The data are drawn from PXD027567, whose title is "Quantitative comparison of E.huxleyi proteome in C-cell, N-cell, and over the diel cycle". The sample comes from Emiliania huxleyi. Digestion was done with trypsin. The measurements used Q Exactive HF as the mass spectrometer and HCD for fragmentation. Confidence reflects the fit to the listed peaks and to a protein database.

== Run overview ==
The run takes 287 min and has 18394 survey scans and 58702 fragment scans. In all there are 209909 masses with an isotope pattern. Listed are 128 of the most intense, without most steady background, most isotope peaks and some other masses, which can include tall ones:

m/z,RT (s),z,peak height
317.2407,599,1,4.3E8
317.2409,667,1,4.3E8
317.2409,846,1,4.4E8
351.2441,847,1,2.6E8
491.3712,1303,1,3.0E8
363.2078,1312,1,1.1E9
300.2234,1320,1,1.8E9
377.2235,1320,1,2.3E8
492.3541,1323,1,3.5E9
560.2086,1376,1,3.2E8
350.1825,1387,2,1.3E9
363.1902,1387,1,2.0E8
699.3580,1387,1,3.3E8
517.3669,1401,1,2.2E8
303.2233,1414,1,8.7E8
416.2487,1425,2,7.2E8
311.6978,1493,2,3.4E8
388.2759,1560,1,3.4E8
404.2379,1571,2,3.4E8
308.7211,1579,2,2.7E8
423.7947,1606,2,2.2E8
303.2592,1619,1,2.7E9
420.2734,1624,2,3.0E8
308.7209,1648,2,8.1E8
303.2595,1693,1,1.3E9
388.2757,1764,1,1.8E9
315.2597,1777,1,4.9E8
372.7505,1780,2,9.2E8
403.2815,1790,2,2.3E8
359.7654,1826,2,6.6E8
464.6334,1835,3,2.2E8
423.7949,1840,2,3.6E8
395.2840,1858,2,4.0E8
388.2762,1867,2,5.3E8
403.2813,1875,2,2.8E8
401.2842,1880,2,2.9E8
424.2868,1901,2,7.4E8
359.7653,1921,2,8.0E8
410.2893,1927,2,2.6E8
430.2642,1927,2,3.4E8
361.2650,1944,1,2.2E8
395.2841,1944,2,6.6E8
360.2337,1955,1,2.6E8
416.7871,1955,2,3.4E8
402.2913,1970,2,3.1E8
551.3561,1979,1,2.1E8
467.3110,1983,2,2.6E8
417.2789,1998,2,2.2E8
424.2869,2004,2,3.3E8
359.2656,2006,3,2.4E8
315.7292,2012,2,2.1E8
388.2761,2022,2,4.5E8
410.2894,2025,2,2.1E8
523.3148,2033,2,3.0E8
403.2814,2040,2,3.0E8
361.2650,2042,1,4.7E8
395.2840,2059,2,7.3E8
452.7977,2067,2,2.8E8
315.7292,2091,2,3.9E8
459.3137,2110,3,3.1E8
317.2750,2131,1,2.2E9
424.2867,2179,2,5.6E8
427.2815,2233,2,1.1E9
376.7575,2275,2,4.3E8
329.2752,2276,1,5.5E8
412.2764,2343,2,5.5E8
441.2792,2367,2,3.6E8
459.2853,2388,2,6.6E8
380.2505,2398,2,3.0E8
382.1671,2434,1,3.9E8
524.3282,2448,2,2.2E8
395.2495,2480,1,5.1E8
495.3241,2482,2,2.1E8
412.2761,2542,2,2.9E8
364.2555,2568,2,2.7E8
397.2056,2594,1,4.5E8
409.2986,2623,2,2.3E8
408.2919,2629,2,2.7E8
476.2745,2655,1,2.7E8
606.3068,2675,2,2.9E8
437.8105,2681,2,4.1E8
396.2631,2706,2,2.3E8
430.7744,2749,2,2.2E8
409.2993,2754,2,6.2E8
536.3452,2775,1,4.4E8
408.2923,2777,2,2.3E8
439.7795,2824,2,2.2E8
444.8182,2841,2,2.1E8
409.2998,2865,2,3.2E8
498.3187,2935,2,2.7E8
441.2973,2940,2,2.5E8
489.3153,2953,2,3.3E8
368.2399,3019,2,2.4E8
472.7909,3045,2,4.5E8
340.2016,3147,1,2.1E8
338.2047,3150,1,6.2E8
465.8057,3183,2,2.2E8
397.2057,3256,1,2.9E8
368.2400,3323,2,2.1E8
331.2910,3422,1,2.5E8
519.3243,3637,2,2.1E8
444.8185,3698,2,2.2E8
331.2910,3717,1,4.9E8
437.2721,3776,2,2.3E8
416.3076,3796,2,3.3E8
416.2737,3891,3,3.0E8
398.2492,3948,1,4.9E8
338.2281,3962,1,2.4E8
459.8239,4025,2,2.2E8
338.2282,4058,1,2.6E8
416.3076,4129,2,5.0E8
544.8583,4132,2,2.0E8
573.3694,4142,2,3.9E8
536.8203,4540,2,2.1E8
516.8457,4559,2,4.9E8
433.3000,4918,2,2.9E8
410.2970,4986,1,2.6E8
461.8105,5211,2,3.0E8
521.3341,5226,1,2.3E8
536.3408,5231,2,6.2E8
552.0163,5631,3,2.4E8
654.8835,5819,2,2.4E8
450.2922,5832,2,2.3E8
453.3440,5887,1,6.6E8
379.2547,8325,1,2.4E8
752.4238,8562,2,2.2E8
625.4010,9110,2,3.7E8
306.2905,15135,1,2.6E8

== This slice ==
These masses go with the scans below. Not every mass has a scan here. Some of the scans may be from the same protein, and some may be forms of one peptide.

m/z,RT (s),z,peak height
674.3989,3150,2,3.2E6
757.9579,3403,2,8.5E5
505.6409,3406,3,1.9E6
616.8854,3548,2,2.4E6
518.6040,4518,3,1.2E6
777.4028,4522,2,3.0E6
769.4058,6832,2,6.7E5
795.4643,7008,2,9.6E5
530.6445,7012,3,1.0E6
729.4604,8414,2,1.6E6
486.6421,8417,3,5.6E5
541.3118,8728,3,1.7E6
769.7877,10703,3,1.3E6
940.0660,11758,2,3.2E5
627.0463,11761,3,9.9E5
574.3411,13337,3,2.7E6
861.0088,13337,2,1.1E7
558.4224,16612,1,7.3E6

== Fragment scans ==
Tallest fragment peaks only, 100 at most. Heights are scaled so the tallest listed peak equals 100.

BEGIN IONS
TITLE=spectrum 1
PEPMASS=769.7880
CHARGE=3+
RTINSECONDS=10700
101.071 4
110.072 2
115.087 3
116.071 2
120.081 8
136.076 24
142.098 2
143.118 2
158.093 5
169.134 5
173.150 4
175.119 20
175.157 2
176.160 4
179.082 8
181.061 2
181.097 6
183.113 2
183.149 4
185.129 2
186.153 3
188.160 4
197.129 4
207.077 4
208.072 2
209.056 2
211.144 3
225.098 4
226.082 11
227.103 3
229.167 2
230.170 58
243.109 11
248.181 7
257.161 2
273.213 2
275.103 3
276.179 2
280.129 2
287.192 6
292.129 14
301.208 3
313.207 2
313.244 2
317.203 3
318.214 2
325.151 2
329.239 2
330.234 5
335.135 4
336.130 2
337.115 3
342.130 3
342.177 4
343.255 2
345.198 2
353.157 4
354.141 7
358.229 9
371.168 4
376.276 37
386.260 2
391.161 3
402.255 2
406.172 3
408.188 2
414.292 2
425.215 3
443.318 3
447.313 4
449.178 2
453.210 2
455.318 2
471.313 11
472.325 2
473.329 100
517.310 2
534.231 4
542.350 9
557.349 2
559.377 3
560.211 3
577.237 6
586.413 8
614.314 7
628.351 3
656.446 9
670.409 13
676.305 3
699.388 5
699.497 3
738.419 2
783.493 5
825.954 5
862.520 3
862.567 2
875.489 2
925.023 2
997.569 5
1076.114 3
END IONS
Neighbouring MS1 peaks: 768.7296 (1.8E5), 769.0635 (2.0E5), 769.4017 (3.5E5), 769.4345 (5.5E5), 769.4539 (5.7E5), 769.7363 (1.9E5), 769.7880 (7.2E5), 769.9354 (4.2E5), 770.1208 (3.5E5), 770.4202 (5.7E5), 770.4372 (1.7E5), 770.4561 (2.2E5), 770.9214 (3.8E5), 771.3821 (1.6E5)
Rank 1: (+229.16)-GALAQLPVSSRPEDVVLAVR isolated at M+1
Match confidence: firm
Close rivals: -
From: Uncharacterized protein (EMIHUDRAFT_435303, R1CRC7)
Interpreted peaks:
101.071	imm Q
158.093	y1-NH3
175.119	y1
230.170	whole tag
257.161	y2-NH3
287.192	b1
330.234	a2
358.229	b2
443.318	a3
471.313	b3
542.350	b4
656.446	y6
670.409	b5
783.493	b6
825.954	b14++
875.489	b15++
925.023	b16++
997.569	y9

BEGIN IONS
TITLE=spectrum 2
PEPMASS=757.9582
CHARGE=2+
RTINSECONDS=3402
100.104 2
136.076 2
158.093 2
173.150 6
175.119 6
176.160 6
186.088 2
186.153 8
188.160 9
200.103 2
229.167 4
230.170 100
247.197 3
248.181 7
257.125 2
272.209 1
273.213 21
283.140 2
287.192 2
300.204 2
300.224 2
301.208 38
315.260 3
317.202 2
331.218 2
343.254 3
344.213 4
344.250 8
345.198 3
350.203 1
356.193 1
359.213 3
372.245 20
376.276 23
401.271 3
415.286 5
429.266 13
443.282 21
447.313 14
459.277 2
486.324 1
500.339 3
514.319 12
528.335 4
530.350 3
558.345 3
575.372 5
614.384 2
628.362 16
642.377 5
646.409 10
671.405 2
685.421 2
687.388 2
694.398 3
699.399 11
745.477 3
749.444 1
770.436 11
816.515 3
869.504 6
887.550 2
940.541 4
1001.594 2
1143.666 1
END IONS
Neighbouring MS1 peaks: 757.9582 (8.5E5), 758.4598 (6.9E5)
Rank 1: (+229.16)-AAAANAAVAQAK(+229.16)
Match confidence: firm
Close rivals: -
From: Uncharacterized protein (EMIHUDRAFT_435303, R1CRC7)
Interpreted peaks:
158.093	int(AN-CO)
186.088	int(AN)
200.103	int(AQ)
230.170	whole tag
257.125	int(AAN)
273.213	a1
301.208	b1
344.250	a2
356.193	int(NAAV)
372.245	b2
376.276	y1
415.286	a3
443.282	b3
447.313	y2
486.324	a4
514.319	b4
558.345	y3-NH3
575.372	y3
628.362	b5
646.409	y4
671.405	a6
699.399	b6
745.477	y5
749.444	precursor-NH3++
770.436	b7
816.515	y6
869.504	b8
887.550	y7
940.541	b9
1001.594	y8
1143.666	y10

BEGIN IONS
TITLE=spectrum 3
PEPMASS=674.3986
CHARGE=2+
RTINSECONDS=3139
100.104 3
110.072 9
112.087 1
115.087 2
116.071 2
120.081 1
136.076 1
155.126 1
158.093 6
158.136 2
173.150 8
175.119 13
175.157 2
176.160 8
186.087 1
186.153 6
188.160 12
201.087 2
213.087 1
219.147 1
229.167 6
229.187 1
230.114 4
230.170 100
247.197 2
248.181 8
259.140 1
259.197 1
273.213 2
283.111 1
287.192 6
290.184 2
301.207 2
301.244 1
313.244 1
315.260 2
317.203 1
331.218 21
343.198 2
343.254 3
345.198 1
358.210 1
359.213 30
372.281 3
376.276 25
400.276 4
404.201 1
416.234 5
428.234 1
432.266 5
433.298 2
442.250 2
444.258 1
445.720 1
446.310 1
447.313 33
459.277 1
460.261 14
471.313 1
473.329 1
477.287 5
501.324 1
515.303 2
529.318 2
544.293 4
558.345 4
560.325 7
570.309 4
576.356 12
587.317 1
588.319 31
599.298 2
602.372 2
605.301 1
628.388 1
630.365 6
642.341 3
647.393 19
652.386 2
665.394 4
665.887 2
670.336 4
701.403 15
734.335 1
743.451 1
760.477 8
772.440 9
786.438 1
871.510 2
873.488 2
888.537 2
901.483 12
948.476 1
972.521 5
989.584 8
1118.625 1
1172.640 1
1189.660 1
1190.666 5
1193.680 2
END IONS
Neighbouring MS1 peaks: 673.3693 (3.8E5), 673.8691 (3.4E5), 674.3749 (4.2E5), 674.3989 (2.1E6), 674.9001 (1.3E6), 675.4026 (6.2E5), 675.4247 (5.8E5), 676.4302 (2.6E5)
Rank 1: (+229.16)-ETQLAEAK(+229.16)
Match confidence: firm
Close rivals: -
From: Uncharacterized protein (EMIHUDRAFT_435303, R1CRC7)
Interpreted peaks:
201.087	int(AE)
230.114	int(TQ)
230.170	whole tag
331.218	a1
343.198	int(TQL)
359.213	b1
376.276	y1
432.266	a2
442.250	b2-H2O
447.313	y2
460.261	b2
558.345	y3-H2O
560.325	a3
570.309	b3-H2O
576.356	y3
588.319	b3
630.365	y4-NH3
647.393	y4
665.394	precursor-H2O++
665.887	precursor-NH3++
701.403	b4
743.451	y5-NH3
760.477	y5
772.440	b5
871.510	y6-NH3
873.488	a6
888.537	y6
901.483	b6
972.521	b7
989.584	y7

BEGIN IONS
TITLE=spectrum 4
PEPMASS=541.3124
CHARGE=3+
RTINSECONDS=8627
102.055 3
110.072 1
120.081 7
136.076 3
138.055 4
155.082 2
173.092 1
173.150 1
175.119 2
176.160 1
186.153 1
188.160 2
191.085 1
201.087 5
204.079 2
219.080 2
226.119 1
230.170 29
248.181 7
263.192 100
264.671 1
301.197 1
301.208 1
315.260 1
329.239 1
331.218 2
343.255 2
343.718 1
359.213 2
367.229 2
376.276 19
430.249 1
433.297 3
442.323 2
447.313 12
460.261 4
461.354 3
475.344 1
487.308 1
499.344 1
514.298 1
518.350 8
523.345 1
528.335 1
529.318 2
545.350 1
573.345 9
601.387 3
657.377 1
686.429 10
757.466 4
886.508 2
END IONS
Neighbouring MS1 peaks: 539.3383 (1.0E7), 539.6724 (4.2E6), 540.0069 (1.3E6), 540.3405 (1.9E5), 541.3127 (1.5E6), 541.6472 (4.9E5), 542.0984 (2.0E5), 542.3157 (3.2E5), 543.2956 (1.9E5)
Rank 1: (+229.16)-ETLLAEAM(+15.99)AAK(+229.16)
Match confidence: firm
Close rivals: -
From: Uncharacterized protein (EMIHUDRAFT_435303, R1CRC7)
Interpreted peaks:
102.055	imm E
230.170	whole tag
331.218	a1
359.213	b1
376.276	y1
447.313	y2
460.261	b2
518.350	y3
545.350	a3
573.345	b3
601.387	y4-CH4SO
686.429	b4
757.466	b5
886.508	b6

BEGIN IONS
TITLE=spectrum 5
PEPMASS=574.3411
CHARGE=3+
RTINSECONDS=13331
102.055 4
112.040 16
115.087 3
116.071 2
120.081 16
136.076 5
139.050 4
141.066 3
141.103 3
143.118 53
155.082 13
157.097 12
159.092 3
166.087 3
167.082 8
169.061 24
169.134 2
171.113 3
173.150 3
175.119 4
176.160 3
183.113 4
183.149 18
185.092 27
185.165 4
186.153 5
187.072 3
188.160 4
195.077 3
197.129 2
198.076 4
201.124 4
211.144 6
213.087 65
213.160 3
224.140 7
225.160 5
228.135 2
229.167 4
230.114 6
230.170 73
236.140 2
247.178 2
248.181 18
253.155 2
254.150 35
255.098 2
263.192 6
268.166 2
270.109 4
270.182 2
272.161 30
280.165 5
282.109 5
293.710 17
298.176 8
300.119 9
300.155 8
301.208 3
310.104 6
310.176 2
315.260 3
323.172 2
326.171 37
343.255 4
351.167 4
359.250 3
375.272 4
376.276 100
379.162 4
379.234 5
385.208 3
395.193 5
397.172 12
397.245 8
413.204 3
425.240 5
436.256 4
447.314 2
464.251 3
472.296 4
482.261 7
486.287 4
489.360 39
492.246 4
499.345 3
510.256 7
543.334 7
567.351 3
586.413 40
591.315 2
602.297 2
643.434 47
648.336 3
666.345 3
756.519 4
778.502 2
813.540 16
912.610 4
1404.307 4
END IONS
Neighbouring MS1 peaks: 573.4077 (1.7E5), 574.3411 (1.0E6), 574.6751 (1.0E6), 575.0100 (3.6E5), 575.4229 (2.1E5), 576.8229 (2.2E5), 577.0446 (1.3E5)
Rank 1: (+42.01)-SGIPSPDLVGLGPLK(+229.16)
Match confidence: firm
Close rivals: -
From: Uncharacterized protein (EMIHUDRAFT_434980, R1EKK8)
Interpreted peaks:
102.055	a1
169.061	b2-H2O
187.072	b2
228.135	int(GLG)
230.170	whole tag
268.166	int(GIP)
270.182	int(LVG)
272.161	a3
280.165	int(IPS-H2O)
282.109	int(SPD-H2O)
293.710	y3++
298.176	int(IPS)
300.119	int(SPD)
300.155	b3
326.171	int(PDL)
359.250	y1-NH3
376.276	y1
385.208	int(DLVG)
397.172	int(PSPD)
413.204	int(SPDL)
425.240	int(PDLV)
482.261	int(PDLVG)
489.360	y2
510.256	int(PSPDL)
586.413	y3
643.434	y4
756.519	y5
813.540	y6
912.610	y7

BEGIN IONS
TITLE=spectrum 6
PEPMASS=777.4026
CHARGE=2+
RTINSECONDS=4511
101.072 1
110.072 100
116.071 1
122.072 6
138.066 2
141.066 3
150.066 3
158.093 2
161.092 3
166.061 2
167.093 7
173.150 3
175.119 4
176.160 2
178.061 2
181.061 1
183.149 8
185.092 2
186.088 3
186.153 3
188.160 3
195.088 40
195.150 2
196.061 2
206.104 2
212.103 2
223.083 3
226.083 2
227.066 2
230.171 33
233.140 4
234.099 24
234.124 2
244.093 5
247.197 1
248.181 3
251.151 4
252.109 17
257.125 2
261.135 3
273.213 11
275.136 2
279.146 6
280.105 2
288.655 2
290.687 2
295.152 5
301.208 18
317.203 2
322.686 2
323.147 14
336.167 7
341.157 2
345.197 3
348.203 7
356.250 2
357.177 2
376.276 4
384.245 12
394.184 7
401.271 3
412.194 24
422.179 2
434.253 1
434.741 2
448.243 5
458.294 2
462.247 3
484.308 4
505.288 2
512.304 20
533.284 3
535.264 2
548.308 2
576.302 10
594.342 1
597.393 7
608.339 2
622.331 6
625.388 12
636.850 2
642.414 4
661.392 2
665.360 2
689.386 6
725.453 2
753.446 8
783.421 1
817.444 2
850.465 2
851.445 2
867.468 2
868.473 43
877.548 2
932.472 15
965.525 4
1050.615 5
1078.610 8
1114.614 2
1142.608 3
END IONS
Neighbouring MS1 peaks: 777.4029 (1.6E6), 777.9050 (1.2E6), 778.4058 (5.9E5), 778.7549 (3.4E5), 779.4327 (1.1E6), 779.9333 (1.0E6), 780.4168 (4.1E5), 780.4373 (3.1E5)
Rank 1: (+229.16)-AM(+15.99)QLQDPIHGGAA
Match confidence: firm
Close rivals: -
From: Uncharacterized protein (EMIHUDRAFT_434980, R1EKK8)
Interpreted peaks:
101.072	imm Q
110.072	imm H
161.092	y2
186.088	int(GGA)
230.171	whole tag
252.109	int(HGG)
257.125	y4-H2O
273.213	a1
275.136	y4
301.208	b1
323.147	int(HGGA)
348.203	int(PIH)
357.177	int(LQD)
384.245	b2-CH4SO
412.194	y5
448.243	b2
462.247	int(PIHGG)
512.304	b3-CH4SO
533.284	int(PIHGGA)
548.308	a3
576.302	b3
622.331	y7
625.388	b4-CH4SO
661.392	a4
689.386	b4
753.446	b5-CH4SO
817.444	b5
868.473	b6-CH4SO
932.472	b6
965.525	b7-CH4SO
1078.610	b8-CH4SO
1114.614	a8
1142.608	b8

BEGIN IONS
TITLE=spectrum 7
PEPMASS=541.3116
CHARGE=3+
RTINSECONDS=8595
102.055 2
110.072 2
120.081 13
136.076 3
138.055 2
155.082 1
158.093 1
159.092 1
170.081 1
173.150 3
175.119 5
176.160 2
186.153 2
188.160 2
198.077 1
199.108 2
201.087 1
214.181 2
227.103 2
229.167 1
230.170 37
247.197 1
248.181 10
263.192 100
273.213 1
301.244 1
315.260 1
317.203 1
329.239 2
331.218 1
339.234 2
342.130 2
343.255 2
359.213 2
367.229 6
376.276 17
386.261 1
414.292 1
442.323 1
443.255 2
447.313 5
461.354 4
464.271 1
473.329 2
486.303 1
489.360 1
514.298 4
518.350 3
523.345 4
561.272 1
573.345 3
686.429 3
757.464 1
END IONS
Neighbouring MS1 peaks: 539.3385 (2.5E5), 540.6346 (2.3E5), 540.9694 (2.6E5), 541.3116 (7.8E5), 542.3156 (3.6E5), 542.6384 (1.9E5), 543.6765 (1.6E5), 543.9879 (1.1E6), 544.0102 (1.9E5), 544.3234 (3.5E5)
Same precursor as scan 4. The peaks in common include that scan's b1, b3, b4, b5, y1, y2 and y3.
Rank 1: (+229.16)-ETLLAEAM(+15.99)AAK(+229.16)
Match confidence: good
Close rivals: -
From: Uncharacterized protein (EMIHUDRAFT_435303, R1CRC7)
Interpreted peaks:
102.055	imm E
230.170	whole tag
331.218	a1
359.213	b1
376.276	y1
447.313	y2
518.350	y3
573.345	b3
686.429	b4
757.464	b5

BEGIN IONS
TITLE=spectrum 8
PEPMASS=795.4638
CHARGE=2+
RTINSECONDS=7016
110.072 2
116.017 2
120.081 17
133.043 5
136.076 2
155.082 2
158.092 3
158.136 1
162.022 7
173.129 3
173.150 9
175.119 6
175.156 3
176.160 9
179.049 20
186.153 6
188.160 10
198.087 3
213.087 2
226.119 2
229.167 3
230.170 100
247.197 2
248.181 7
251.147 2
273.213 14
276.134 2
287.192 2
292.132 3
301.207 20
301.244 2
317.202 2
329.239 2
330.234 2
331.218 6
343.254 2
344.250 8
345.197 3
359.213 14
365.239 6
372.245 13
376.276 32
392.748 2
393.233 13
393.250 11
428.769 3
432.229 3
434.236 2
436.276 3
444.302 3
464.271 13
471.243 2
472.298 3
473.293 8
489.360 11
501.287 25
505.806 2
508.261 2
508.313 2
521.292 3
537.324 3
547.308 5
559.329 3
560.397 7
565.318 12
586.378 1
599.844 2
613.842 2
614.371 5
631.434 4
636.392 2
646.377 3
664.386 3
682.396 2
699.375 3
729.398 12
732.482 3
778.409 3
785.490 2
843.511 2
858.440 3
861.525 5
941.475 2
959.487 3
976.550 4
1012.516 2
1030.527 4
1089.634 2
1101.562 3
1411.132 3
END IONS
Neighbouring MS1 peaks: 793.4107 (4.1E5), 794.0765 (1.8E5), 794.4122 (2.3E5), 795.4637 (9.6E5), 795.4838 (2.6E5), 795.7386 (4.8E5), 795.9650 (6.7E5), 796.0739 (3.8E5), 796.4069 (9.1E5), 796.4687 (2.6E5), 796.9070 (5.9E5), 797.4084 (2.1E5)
Rank 1: (+229.16)-AAEIDETAALK(+229.16)
Match confidence: firm
Close rivals: -
From: Uncharacterized protein (EMIHUDRAFT_435303, R1CRC7)
Interpreted peaks:
230.170	whole tag
273.213	a1
301.207	b1
344.250	a2
372.245	b2
376.276	y1
473.293	a3
489.360	y2
501.287	b3
560.397	y3
586.378	a4
614.371	b4
631.434	y4
729.398	b5
732.482	y5
843.511	y6-H2O
858.440	b6
861.525	y6
941.475	b7-H2O
959.487	b7
976.550	y7
1012.516	b8-H2O
1030.527	b8
1089.634	y8
1101.562	b9

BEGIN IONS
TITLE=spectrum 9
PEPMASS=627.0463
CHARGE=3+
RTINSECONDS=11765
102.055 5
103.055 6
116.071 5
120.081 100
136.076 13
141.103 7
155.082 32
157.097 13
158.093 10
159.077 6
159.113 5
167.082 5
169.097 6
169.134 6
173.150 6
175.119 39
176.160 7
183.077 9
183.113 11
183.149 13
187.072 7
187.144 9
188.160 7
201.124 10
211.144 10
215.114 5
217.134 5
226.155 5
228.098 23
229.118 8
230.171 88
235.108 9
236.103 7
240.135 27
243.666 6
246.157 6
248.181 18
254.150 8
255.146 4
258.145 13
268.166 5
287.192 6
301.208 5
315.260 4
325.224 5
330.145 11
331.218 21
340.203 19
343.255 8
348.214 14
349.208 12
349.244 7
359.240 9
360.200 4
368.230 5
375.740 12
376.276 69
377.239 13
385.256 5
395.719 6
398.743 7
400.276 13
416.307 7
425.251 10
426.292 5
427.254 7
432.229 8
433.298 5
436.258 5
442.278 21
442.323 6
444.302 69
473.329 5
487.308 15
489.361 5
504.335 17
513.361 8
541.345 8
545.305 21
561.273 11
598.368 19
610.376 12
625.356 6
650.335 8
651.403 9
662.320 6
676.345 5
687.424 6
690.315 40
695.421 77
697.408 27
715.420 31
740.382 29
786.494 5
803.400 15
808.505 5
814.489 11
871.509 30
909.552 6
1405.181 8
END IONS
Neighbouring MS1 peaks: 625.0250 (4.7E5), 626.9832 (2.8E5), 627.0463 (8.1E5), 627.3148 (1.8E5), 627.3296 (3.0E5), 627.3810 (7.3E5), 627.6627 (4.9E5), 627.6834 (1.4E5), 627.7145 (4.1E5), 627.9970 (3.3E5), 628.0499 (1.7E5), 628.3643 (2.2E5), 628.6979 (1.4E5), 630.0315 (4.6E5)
Rank 1: (+229.16)-TLPSSVGVTLPGVGPLR
Match confidence: firm
Close rivals: -
From: Uncharacterized protein (EMIHUDRAFT_435303, R1CRC7)
Interpreted peaks:
158.093	y1-NH3
175.119	y1
230.171	whole tag
240.135	int(GVT-H2O)
254.150	int(PGV)
258.145	int(GVT)
268.166	int(LPG)
331.218	b1
348.214	y7++
368.230	y3-NH3
385.256	y3
416.307	a2
425.251	y4-NH3
426.292	b2-H2O
442.278	y4
444.302	b2
513.361	a3
598.368	y6
610.376	b4-H2O
687.424	a5
695.421	y7
697.408	b5-H2O
715.420	b5
786.494	a6
808.505	y8
814.489	b6
871.509	b7
909.552	y9
Probably mixed in: (+229.16)-SDEEIIDATMGELAR [z=3] - y2 246.157, y3 359.240, b2 432.229, y5 545.305, b3 561.273, y6 676.345, b4 690.315, b5 803.400

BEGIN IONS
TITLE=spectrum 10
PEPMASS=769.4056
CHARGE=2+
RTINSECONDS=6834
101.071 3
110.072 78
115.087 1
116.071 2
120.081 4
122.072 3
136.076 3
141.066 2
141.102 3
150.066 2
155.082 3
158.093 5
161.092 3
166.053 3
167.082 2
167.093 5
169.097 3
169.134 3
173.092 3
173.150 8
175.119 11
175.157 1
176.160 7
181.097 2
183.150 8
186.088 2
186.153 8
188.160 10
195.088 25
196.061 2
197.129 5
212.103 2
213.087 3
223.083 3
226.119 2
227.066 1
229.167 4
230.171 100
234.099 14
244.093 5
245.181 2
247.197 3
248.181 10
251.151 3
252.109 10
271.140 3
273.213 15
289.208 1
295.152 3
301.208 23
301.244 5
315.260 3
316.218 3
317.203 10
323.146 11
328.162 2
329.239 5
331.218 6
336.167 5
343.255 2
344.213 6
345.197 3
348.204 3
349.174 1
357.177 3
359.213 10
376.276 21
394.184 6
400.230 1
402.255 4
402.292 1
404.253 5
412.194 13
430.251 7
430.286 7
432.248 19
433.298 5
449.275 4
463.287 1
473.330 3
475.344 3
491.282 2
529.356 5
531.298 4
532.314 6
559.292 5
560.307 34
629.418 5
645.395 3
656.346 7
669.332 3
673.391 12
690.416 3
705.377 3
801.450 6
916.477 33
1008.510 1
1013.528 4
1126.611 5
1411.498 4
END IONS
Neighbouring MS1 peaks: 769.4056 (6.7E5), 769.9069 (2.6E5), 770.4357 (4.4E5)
Compared with scan 6, this peptide measures about 15.99 Da lighter. The peaks in common include scan 6's b1, y2 and y5. Moved by the same mass: scan 6's b2 to 432.248, b3 to 560.307, b4 to 673.391, b5 to 801.450, b6 to 916.477.
Rank 1: (+229.16)-AMQLQDPIHGGAA
Match confidence: firm
Close rivals: -
From: Uncharacterized protein (EMIHUDRAFT_434980, R1EKK8)
Interpreted peaks:
101.071	imm Q
110.072	imm H
161.092	y2
186.088	int(GGA)
230.171	whole tag
252.109	int(HGG)
273.213	a1
301.208	b1
323.146	int(HGGA)
348.204	int(PIH)
357.177	int(LQD)
404.253	a2
412.194	y5
432.248	b2
532.314	a3
560.307	b3
645.395	a4
673.391	b4
801.450	b5
916.477	b6
1013.528	b7
1126.611	b8

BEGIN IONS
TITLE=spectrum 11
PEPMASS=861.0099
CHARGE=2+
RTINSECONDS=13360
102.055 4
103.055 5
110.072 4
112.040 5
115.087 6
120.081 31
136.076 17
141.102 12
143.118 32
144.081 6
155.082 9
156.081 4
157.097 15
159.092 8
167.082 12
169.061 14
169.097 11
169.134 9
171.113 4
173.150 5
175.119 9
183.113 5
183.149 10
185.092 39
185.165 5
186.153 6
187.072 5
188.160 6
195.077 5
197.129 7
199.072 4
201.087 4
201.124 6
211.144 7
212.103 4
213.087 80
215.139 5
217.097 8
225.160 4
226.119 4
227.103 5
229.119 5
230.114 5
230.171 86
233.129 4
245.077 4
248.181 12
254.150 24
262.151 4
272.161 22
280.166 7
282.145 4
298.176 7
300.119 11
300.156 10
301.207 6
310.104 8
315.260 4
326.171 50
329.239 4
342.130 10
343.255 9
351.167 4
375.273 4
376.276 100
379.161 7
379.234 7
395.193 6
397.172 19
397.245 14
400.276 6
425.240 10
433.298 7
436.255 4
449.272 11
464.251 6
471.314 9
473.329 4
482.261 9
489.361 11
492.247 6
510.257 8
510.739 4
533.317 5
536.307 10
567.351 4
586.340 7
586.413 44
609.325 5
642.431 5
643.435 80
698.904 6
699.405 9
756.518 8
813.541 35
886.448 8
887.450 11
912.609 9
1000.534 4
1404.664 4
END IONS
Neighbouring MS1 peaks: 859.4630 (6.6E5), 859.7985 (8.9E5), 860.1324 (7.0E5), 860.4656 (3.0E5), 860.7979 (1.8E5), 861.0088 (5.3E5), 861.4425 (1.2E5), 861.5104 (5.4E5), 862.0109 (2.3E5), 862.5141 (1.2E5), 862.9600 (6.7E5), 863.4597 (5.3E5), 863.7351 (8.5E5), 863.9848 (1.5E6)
The same neutral mass as scan 5, at another charge and at about the same time. The peaks in common include scan 5's b3, y1, y2, y3, y4, y5, y6 and y7.
Rank 1: (+42.01)-SGIPSPDLVGLGPLK(+229.16)
Match confidence: firm
Close rivals: -
From: Uncharacterized protein (EMIHUDRAFT_434980, R1EKK8)
Interpreted peaks:
102.055	a1
169.061	b2-H2O
187.072	b2
230.171	whole tag
272.161	a3
280.166	int(IPS-H2O)
282.145	b3-H2O
298.176	int(IPS)
300.119	int(SPD)
300.156	b3
326.171	int(PDL)
376.276	y1
397.172	int(PSPD)
425.240	int(PDLV)
482.261	int(PDLVG)
489.361	y2
510.257	int(PSPDL)
586.413	y3
609.325	int(PSPDLV)
643.435	y4
756.518	y5
813.541	y6
912.609	y7

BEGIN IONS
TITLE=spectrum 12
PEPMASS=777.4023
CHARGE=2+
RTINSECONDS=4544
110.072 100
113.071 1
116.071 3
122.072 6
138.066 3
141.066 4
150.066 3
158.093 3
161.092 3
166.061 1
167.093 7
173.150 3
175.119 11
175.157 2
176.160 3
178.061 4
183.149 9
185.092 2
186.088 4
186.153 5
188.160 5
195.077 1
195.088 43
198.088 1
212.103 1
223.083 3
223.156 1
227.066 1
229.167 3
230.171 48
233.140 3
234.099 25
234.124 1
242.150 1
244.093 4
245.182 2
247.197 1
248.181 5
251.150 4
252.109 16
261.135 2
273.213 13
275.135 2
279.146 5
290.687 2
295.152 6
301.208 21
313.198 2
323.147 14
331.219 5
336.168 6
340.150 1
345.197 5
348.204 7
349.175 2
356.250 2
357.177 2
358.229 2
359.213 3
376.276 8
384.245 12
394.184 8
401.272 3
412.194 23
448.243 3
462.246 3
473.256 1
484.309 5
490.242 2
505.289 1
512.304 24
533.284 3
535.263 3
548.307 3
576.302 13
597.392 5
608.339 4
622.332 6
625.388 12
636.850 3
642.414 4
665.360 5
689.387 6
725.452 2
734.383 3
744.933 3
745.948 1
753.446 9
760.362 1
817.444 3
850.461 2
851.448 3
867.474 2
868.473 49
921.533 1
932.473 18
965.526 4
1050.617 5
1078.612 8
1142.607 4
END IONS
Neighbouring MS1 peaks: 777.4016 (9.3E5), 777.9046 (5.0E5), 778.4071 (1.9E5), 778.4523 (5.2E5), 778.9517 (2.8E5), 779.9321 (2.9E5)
The same precursor as scan 6. Recurring here: scan 6's b4, b5, b6, b8, y2, y4, y5 and y7.
Rank 1: (+229.16)-AM(+15.99)QLQDPIHGGAA
Match confidence: firm
Close rivals: -
From: Uncharacterized protein (EMIHUDRAFT_434980, R1EKK8)
Interpreted peaks:
110.072	imm H
161.092	y2
186.088	int(GGA)
230.171	whole tag
252.109	int(HGG)
273.213	a1
275.135	y4
301.208	b1
323.147	int(HGGA)
348.204	int(PIH)
357.177	int(LQD)
384.245	b2-CH4SO
412.194	y5
448.243	b2
462.246	int(PIHGG)
512.304	b3-CH4SO
533.284	int(PIHGGA)
548.307	a3
576.302	b3
622.332	y7
625.388	b4-CH4SO
689.387	b4
753.446	b5-CH4SO
817.444	b5
868.473	b6-CH4SO
932.473	b6
965.526	b7-CH4SO
1078.612	b8-CH4SO
1142.607	b8

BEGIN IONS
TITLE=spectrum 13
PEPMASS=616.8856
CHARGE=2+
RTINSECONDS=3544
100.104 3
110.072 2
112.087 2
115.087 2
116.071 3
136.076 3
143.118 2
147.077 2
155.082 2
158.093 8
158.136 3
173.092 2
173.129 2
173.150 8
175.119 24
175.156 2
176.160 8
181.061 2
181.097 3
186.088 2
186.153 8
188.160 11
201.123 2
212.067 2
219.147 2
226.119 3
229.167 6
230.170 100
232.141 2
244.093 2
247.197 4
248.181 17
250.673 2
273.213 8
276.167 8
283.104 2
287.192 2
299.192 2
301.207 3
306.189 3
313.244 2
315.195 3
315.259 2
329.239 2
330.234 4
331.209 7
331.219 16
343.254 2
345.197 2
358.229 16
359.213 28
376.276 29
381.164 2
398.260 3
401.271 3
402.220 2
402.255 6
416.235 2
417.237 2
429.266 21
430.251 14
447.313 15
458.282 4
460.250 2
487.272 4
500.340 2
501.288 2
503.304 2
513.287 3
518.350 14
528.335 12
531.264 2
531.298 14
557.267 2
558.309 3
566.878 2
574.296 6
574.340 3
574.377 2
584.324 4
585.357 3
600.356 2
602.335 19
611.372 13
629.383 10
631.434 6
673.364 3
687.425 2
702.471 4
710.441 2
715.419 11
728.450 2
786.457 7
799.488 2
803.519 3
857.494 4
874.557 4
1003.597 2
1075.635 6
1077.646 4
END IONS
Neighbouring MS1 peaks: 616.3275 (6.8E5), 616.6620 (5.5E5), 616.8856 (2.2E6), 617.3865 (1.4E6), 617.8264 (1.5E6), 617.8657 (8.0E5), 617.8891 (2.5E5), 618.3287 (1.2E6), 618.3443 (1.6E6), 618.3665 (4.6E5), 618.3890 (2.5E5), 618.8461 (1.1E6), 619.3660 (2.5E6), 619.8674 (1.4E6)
Rank 1: (+229.16)-EATALAAK(+229.16)
Match confidence: firm
Close rivals: -
From: Uncharacterized protein (EMIHUDRAFT_435303, R1CRC7)
Interpreted peaks:
230.170	whole tag
331.219	a1
359.213	b1
376.276	y1
429.266	y7-NH3++
430.251	b2
447.313	y2
500.340	y3-H2O
503.304	a3
513.287	b3-H2O
518.350	y3
531.298	b3
574.340	a4
584.324	b4-H2O
602.335	b4
631.434	y4
687.425	a5
702.471	y5
715.419	b5
786.457	b6
803.519	y6
857.494	b7
874.557	y7

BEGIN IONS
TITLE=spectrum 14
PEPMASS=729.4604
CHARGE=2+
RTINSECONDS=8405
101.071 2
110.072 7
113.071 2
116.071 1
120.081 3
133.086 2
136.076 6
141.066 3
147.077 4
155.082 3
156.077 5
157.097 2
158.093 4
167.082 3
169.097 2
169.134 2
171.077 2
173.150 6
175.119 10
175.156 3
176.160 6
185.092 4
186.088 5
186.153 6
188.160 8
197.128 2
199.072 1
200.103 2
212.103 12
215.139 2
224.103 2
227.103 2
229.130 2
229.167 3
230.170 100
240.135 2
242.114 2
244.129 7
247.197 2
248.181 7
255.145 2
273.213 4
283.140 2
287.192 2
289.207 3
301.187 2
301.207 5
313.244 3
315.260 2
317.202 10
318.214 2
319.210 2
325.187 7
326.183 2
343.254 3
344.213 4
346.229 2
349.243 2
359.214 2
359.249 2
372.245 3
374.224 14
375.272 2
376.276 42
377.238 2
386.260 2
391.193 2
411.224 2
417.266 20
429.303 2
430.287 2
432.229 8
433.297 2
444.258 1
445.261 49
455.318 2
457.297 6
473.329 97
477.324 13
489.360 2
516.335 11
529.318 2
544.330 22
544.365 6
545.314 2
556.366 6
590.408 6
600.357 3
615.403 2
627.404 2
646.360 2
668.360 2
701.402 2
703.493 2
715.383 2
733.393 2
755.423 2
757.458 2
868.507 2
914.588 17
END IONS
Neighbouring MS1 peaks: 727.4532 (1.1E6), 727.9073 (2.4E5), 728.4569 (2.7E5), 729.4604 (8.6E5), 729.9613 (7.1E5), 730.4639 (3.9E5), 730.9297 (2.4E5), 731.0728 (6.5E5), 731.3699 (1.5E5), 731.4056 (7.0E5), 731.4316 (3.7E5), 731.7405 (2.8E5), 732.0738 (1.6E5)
Rank 1: (+229.16)-SGAVPNLLTK(+229.16)
Match confidence: firm
Close rivals: -
From: Uncharacterized protein (EMIHUDRAFT_435303, R1CRC7)
Interpreted peaks:
230.170	whole tag
289.207	a1
317.202	b1
325.187	int(PNL)
346.229	a2
359.249	y1-NH3
374.224	b2
376.276	y1
417.266	a3
445.261	b3
477.324	y2
516.335	a4
544.330	b4
590.408	y3
703.493	y4
755.423	b6
868.507	b7
914.588	y6

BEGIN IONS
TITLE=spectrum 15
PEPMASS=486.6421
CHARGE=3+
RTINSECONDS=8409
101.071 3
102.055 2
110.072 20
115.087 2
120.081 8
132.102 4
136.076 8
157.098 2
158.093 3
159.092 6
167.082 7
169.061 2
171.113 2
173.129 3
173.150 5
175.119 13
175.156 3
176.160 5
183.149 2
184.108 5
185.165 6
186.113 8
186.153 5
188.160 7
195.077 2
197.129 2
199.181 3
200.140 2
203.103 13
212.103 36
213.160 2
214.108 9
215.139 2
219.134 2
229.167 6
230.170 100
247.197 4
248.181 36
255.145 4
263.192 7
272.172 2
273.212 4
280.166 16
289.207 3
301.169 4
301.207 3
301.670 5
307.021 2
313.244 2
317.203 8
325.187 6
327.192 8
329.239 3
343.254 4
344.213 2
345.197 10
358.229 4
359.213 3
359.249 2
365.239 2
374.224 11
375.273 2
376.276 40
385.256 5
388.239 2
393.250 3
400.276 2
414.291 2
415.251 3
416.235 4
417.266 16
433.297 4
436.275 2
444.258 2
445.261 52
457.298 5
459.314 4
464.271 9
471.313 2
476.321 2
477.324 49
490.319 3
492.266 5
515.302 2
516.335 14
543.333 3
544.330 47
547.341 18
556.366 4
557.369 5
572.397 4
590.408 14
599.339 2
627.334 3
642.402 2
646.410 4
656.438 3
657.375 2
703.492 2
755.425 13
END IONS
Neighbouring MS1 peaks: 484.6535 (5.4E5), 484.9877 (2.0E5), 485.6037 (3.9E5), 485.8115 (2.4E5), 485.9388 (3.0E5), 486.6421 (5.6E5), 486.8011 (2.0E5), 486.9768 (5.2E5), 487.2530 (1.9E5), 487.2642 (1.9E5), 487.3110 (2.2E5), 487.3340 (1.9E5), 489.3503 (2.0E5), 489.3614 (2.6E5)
The same neutral mass as scan 14, in a different charge state and at about the same time. The peaks in common include that scan's b2, b3, b4, b6, y1, y2, y3 and y4.
Rank 1: (+229.16)-SGAVPNLLTK(+229.16)
Match confidence: firm
Close rivals: -
From: Uncharacterized protein (EMIHUDRAFT_435303, R1CRC7)
Interpreted peaks:
230.170	whole tag
289.207	a1
317.203	b1
325.187	int(PNL)
359.249	y1-NH3
374.224	b2
376.276	y1
417.266	a3
445.261	b3
459.314	y2-H2O
477.324	y2
516.335	a4
544.330	b4
572.397	y3-H2O
590.408	y3
703.492	y4
755.425	b6

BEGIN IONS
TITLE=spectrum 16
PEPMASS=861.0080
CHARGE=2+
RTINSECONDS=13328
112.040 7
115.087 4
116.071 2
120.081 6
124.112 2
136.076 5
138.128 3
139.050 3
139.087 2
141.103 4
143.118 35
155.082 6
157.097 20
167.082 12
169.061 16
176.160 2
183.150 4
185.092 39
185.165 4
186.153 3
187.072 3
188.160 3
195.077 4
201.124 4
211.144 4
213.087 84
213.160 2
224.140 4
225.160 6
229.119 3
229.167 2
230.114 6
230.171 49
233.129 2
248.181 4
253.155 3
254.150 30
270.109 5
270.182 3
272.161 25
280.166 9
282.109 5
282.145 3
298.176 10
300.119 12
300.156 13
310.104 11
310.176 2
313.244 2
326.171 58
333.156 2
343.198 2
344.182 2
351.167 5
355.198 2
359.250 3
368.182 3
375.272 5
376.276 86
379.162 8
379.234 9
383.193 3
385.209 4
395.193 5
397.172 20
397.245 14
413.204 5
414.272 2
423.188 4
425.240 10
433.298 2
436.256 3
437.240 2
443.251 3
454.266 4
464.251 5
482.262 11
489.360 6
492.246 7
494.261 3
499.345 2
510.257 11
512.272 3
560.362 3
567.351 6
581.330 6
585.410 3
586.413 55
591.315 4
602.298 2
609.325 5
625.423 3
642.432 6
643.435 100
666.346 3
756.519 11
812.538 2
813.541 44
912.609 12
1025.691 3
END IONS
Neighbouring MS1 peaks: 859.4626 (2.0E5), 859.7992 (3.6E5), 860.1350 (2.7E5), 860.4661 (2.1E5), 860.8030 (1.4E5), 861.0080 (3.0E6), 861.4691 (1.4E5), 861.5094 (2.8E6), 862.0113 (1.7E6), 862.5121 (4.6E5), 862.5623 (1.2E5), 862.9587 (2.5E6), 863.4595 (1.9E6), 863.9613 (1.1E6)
The same neutral mass as scan 5, at another charge and at about the same time. Shared peaks include that scan's b3, y1, y2, y3, y4, y5, y6 and y7.
Rank 1: (+42.01)-SGIPSPDLVGLGPLK(+229.16)
Match confidence: firm
Close rivals: -
From: Uncharacterized protein (EMIHUDRAFT_434980, R1EKK8)
Interpreted peaks:
169.061	b2-H2O
187.072	b2
230.171	whole tag
270.182	int(LVG)
272.161	a3
280.166	int(IPS-H2O)
282.109	int(SPD-H2O)
282.145	b3-H2O
298.176	int(IPS)
300.119	int(SPD)
300.156	b3
326.171	int(PDL)
355.198	int(GIPS)
359.250	y1-NH3
376.276	y1
385.209	int(DLVG)
397.172	int(PSPD)
413.204	int(SPDL)
425.240	int(PDLV)
482.262	int(PDLVG)
489.360	y2
510.257	int(PSPDL)
586.413	y3
609.325	int(PSPDLV)
625.423	y4-H2O
643.435	y4
756.519	y5
813.541	y6
912.609	y7
1025.691	y8

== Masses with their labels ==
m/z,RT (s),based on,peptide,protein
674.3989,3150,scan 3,(+229.16)-ETQLAEAK(+229.16),Uncharacterized protein (R1CRC7)
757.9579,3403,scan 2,(+229.16)-AAAANAAVAQAK(+229.16),Uncharacterized protein (R1CRC7)
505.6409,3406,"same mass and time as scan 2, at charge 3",(+229.16)-AAAANAAVAQAK(+229.16),Uncharacterized protein (R1CRC7)
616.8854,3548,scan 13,(+229.16)-EATALAAK(+229.16),Uncharacterized protein (R1CRC7)
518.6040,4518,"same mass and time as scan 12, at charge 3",(+229.16)-AM(+15.99)QLQDPIHGGAA,Uncharacterized protein (R1EKK8)
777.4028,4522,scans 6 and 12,(+229.16)-AM(+15.99)QLQDPIHGGAA,Uncharacterized protein (R1EKK8)
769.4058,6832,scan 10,(+229.16)-AMQLQDPIHGGAA,Uncharacterized protein (R1EKK8)
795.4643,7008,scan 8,(+229.16)-AAEIDETAALK(+229.16),Uncharacterized protein (R1CRC7)
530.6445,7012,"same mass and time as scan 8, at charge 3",(+229.16)-AAEIDETAALK(+229.16),Uncharacterized protein (R1CRC7)
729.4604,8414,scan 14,(+229.16)-SGAVPNLLTK(+229.16),Uncharacterized protein (R1CRC7)
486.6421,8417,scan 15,(+229.16)-SGAVPNLLTK(+229.16),Uncharacterized protein (R1CRC7)
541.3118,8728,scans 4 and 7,(+229.16)-ETLLAEAM(+15.99)AAK(+229.16),Uncharacterized protein (R1CRC7)
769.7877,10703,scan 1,(+229.16)-GALAQLPVSSRPEDVVLAVR isolated at M+1,Uncharacterized protein (R1CRC7)
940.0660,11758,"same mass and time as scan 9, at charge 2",(+229.16)-TLPSSVGVTLPGVGPLR,Uncharacterized protein (R1CRC7)
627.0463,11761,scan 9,(+229.16)-TLPSSVGVTLPGVGPLR,Uncharacterized protein (R1CRC7)
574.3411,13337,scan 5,(+42.01)-SGIPSPDLVGLGPLK(+229.16),Uncharacterized protein (R1EKK8)
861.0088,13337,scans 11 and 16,(+42.01)-SGIPSPDLVGLGPLK(+229.16),Uncharacterized protein (R1EKK8)
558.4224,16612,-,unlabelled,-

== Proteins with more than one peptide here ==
- Scans 1, 2, 3, 4, 7, 8, 9, 13, 14 and 15: 8 peptides of Uncharacterized protein (EMIHUDRAFT_435303, R1CRC7). These scans cover residues 84-94, 134-141, 171-182, 186-193, 237-247 and 287-333 of its 461 residues.
- Scans 5, 6, 10, 11, 12 and 16: 2 peptides of Uncharacterized protein (EMIHUDRAFT_434980, R1EKK8). These scans cover residues 2-16 and 68-80 of its 80 residues.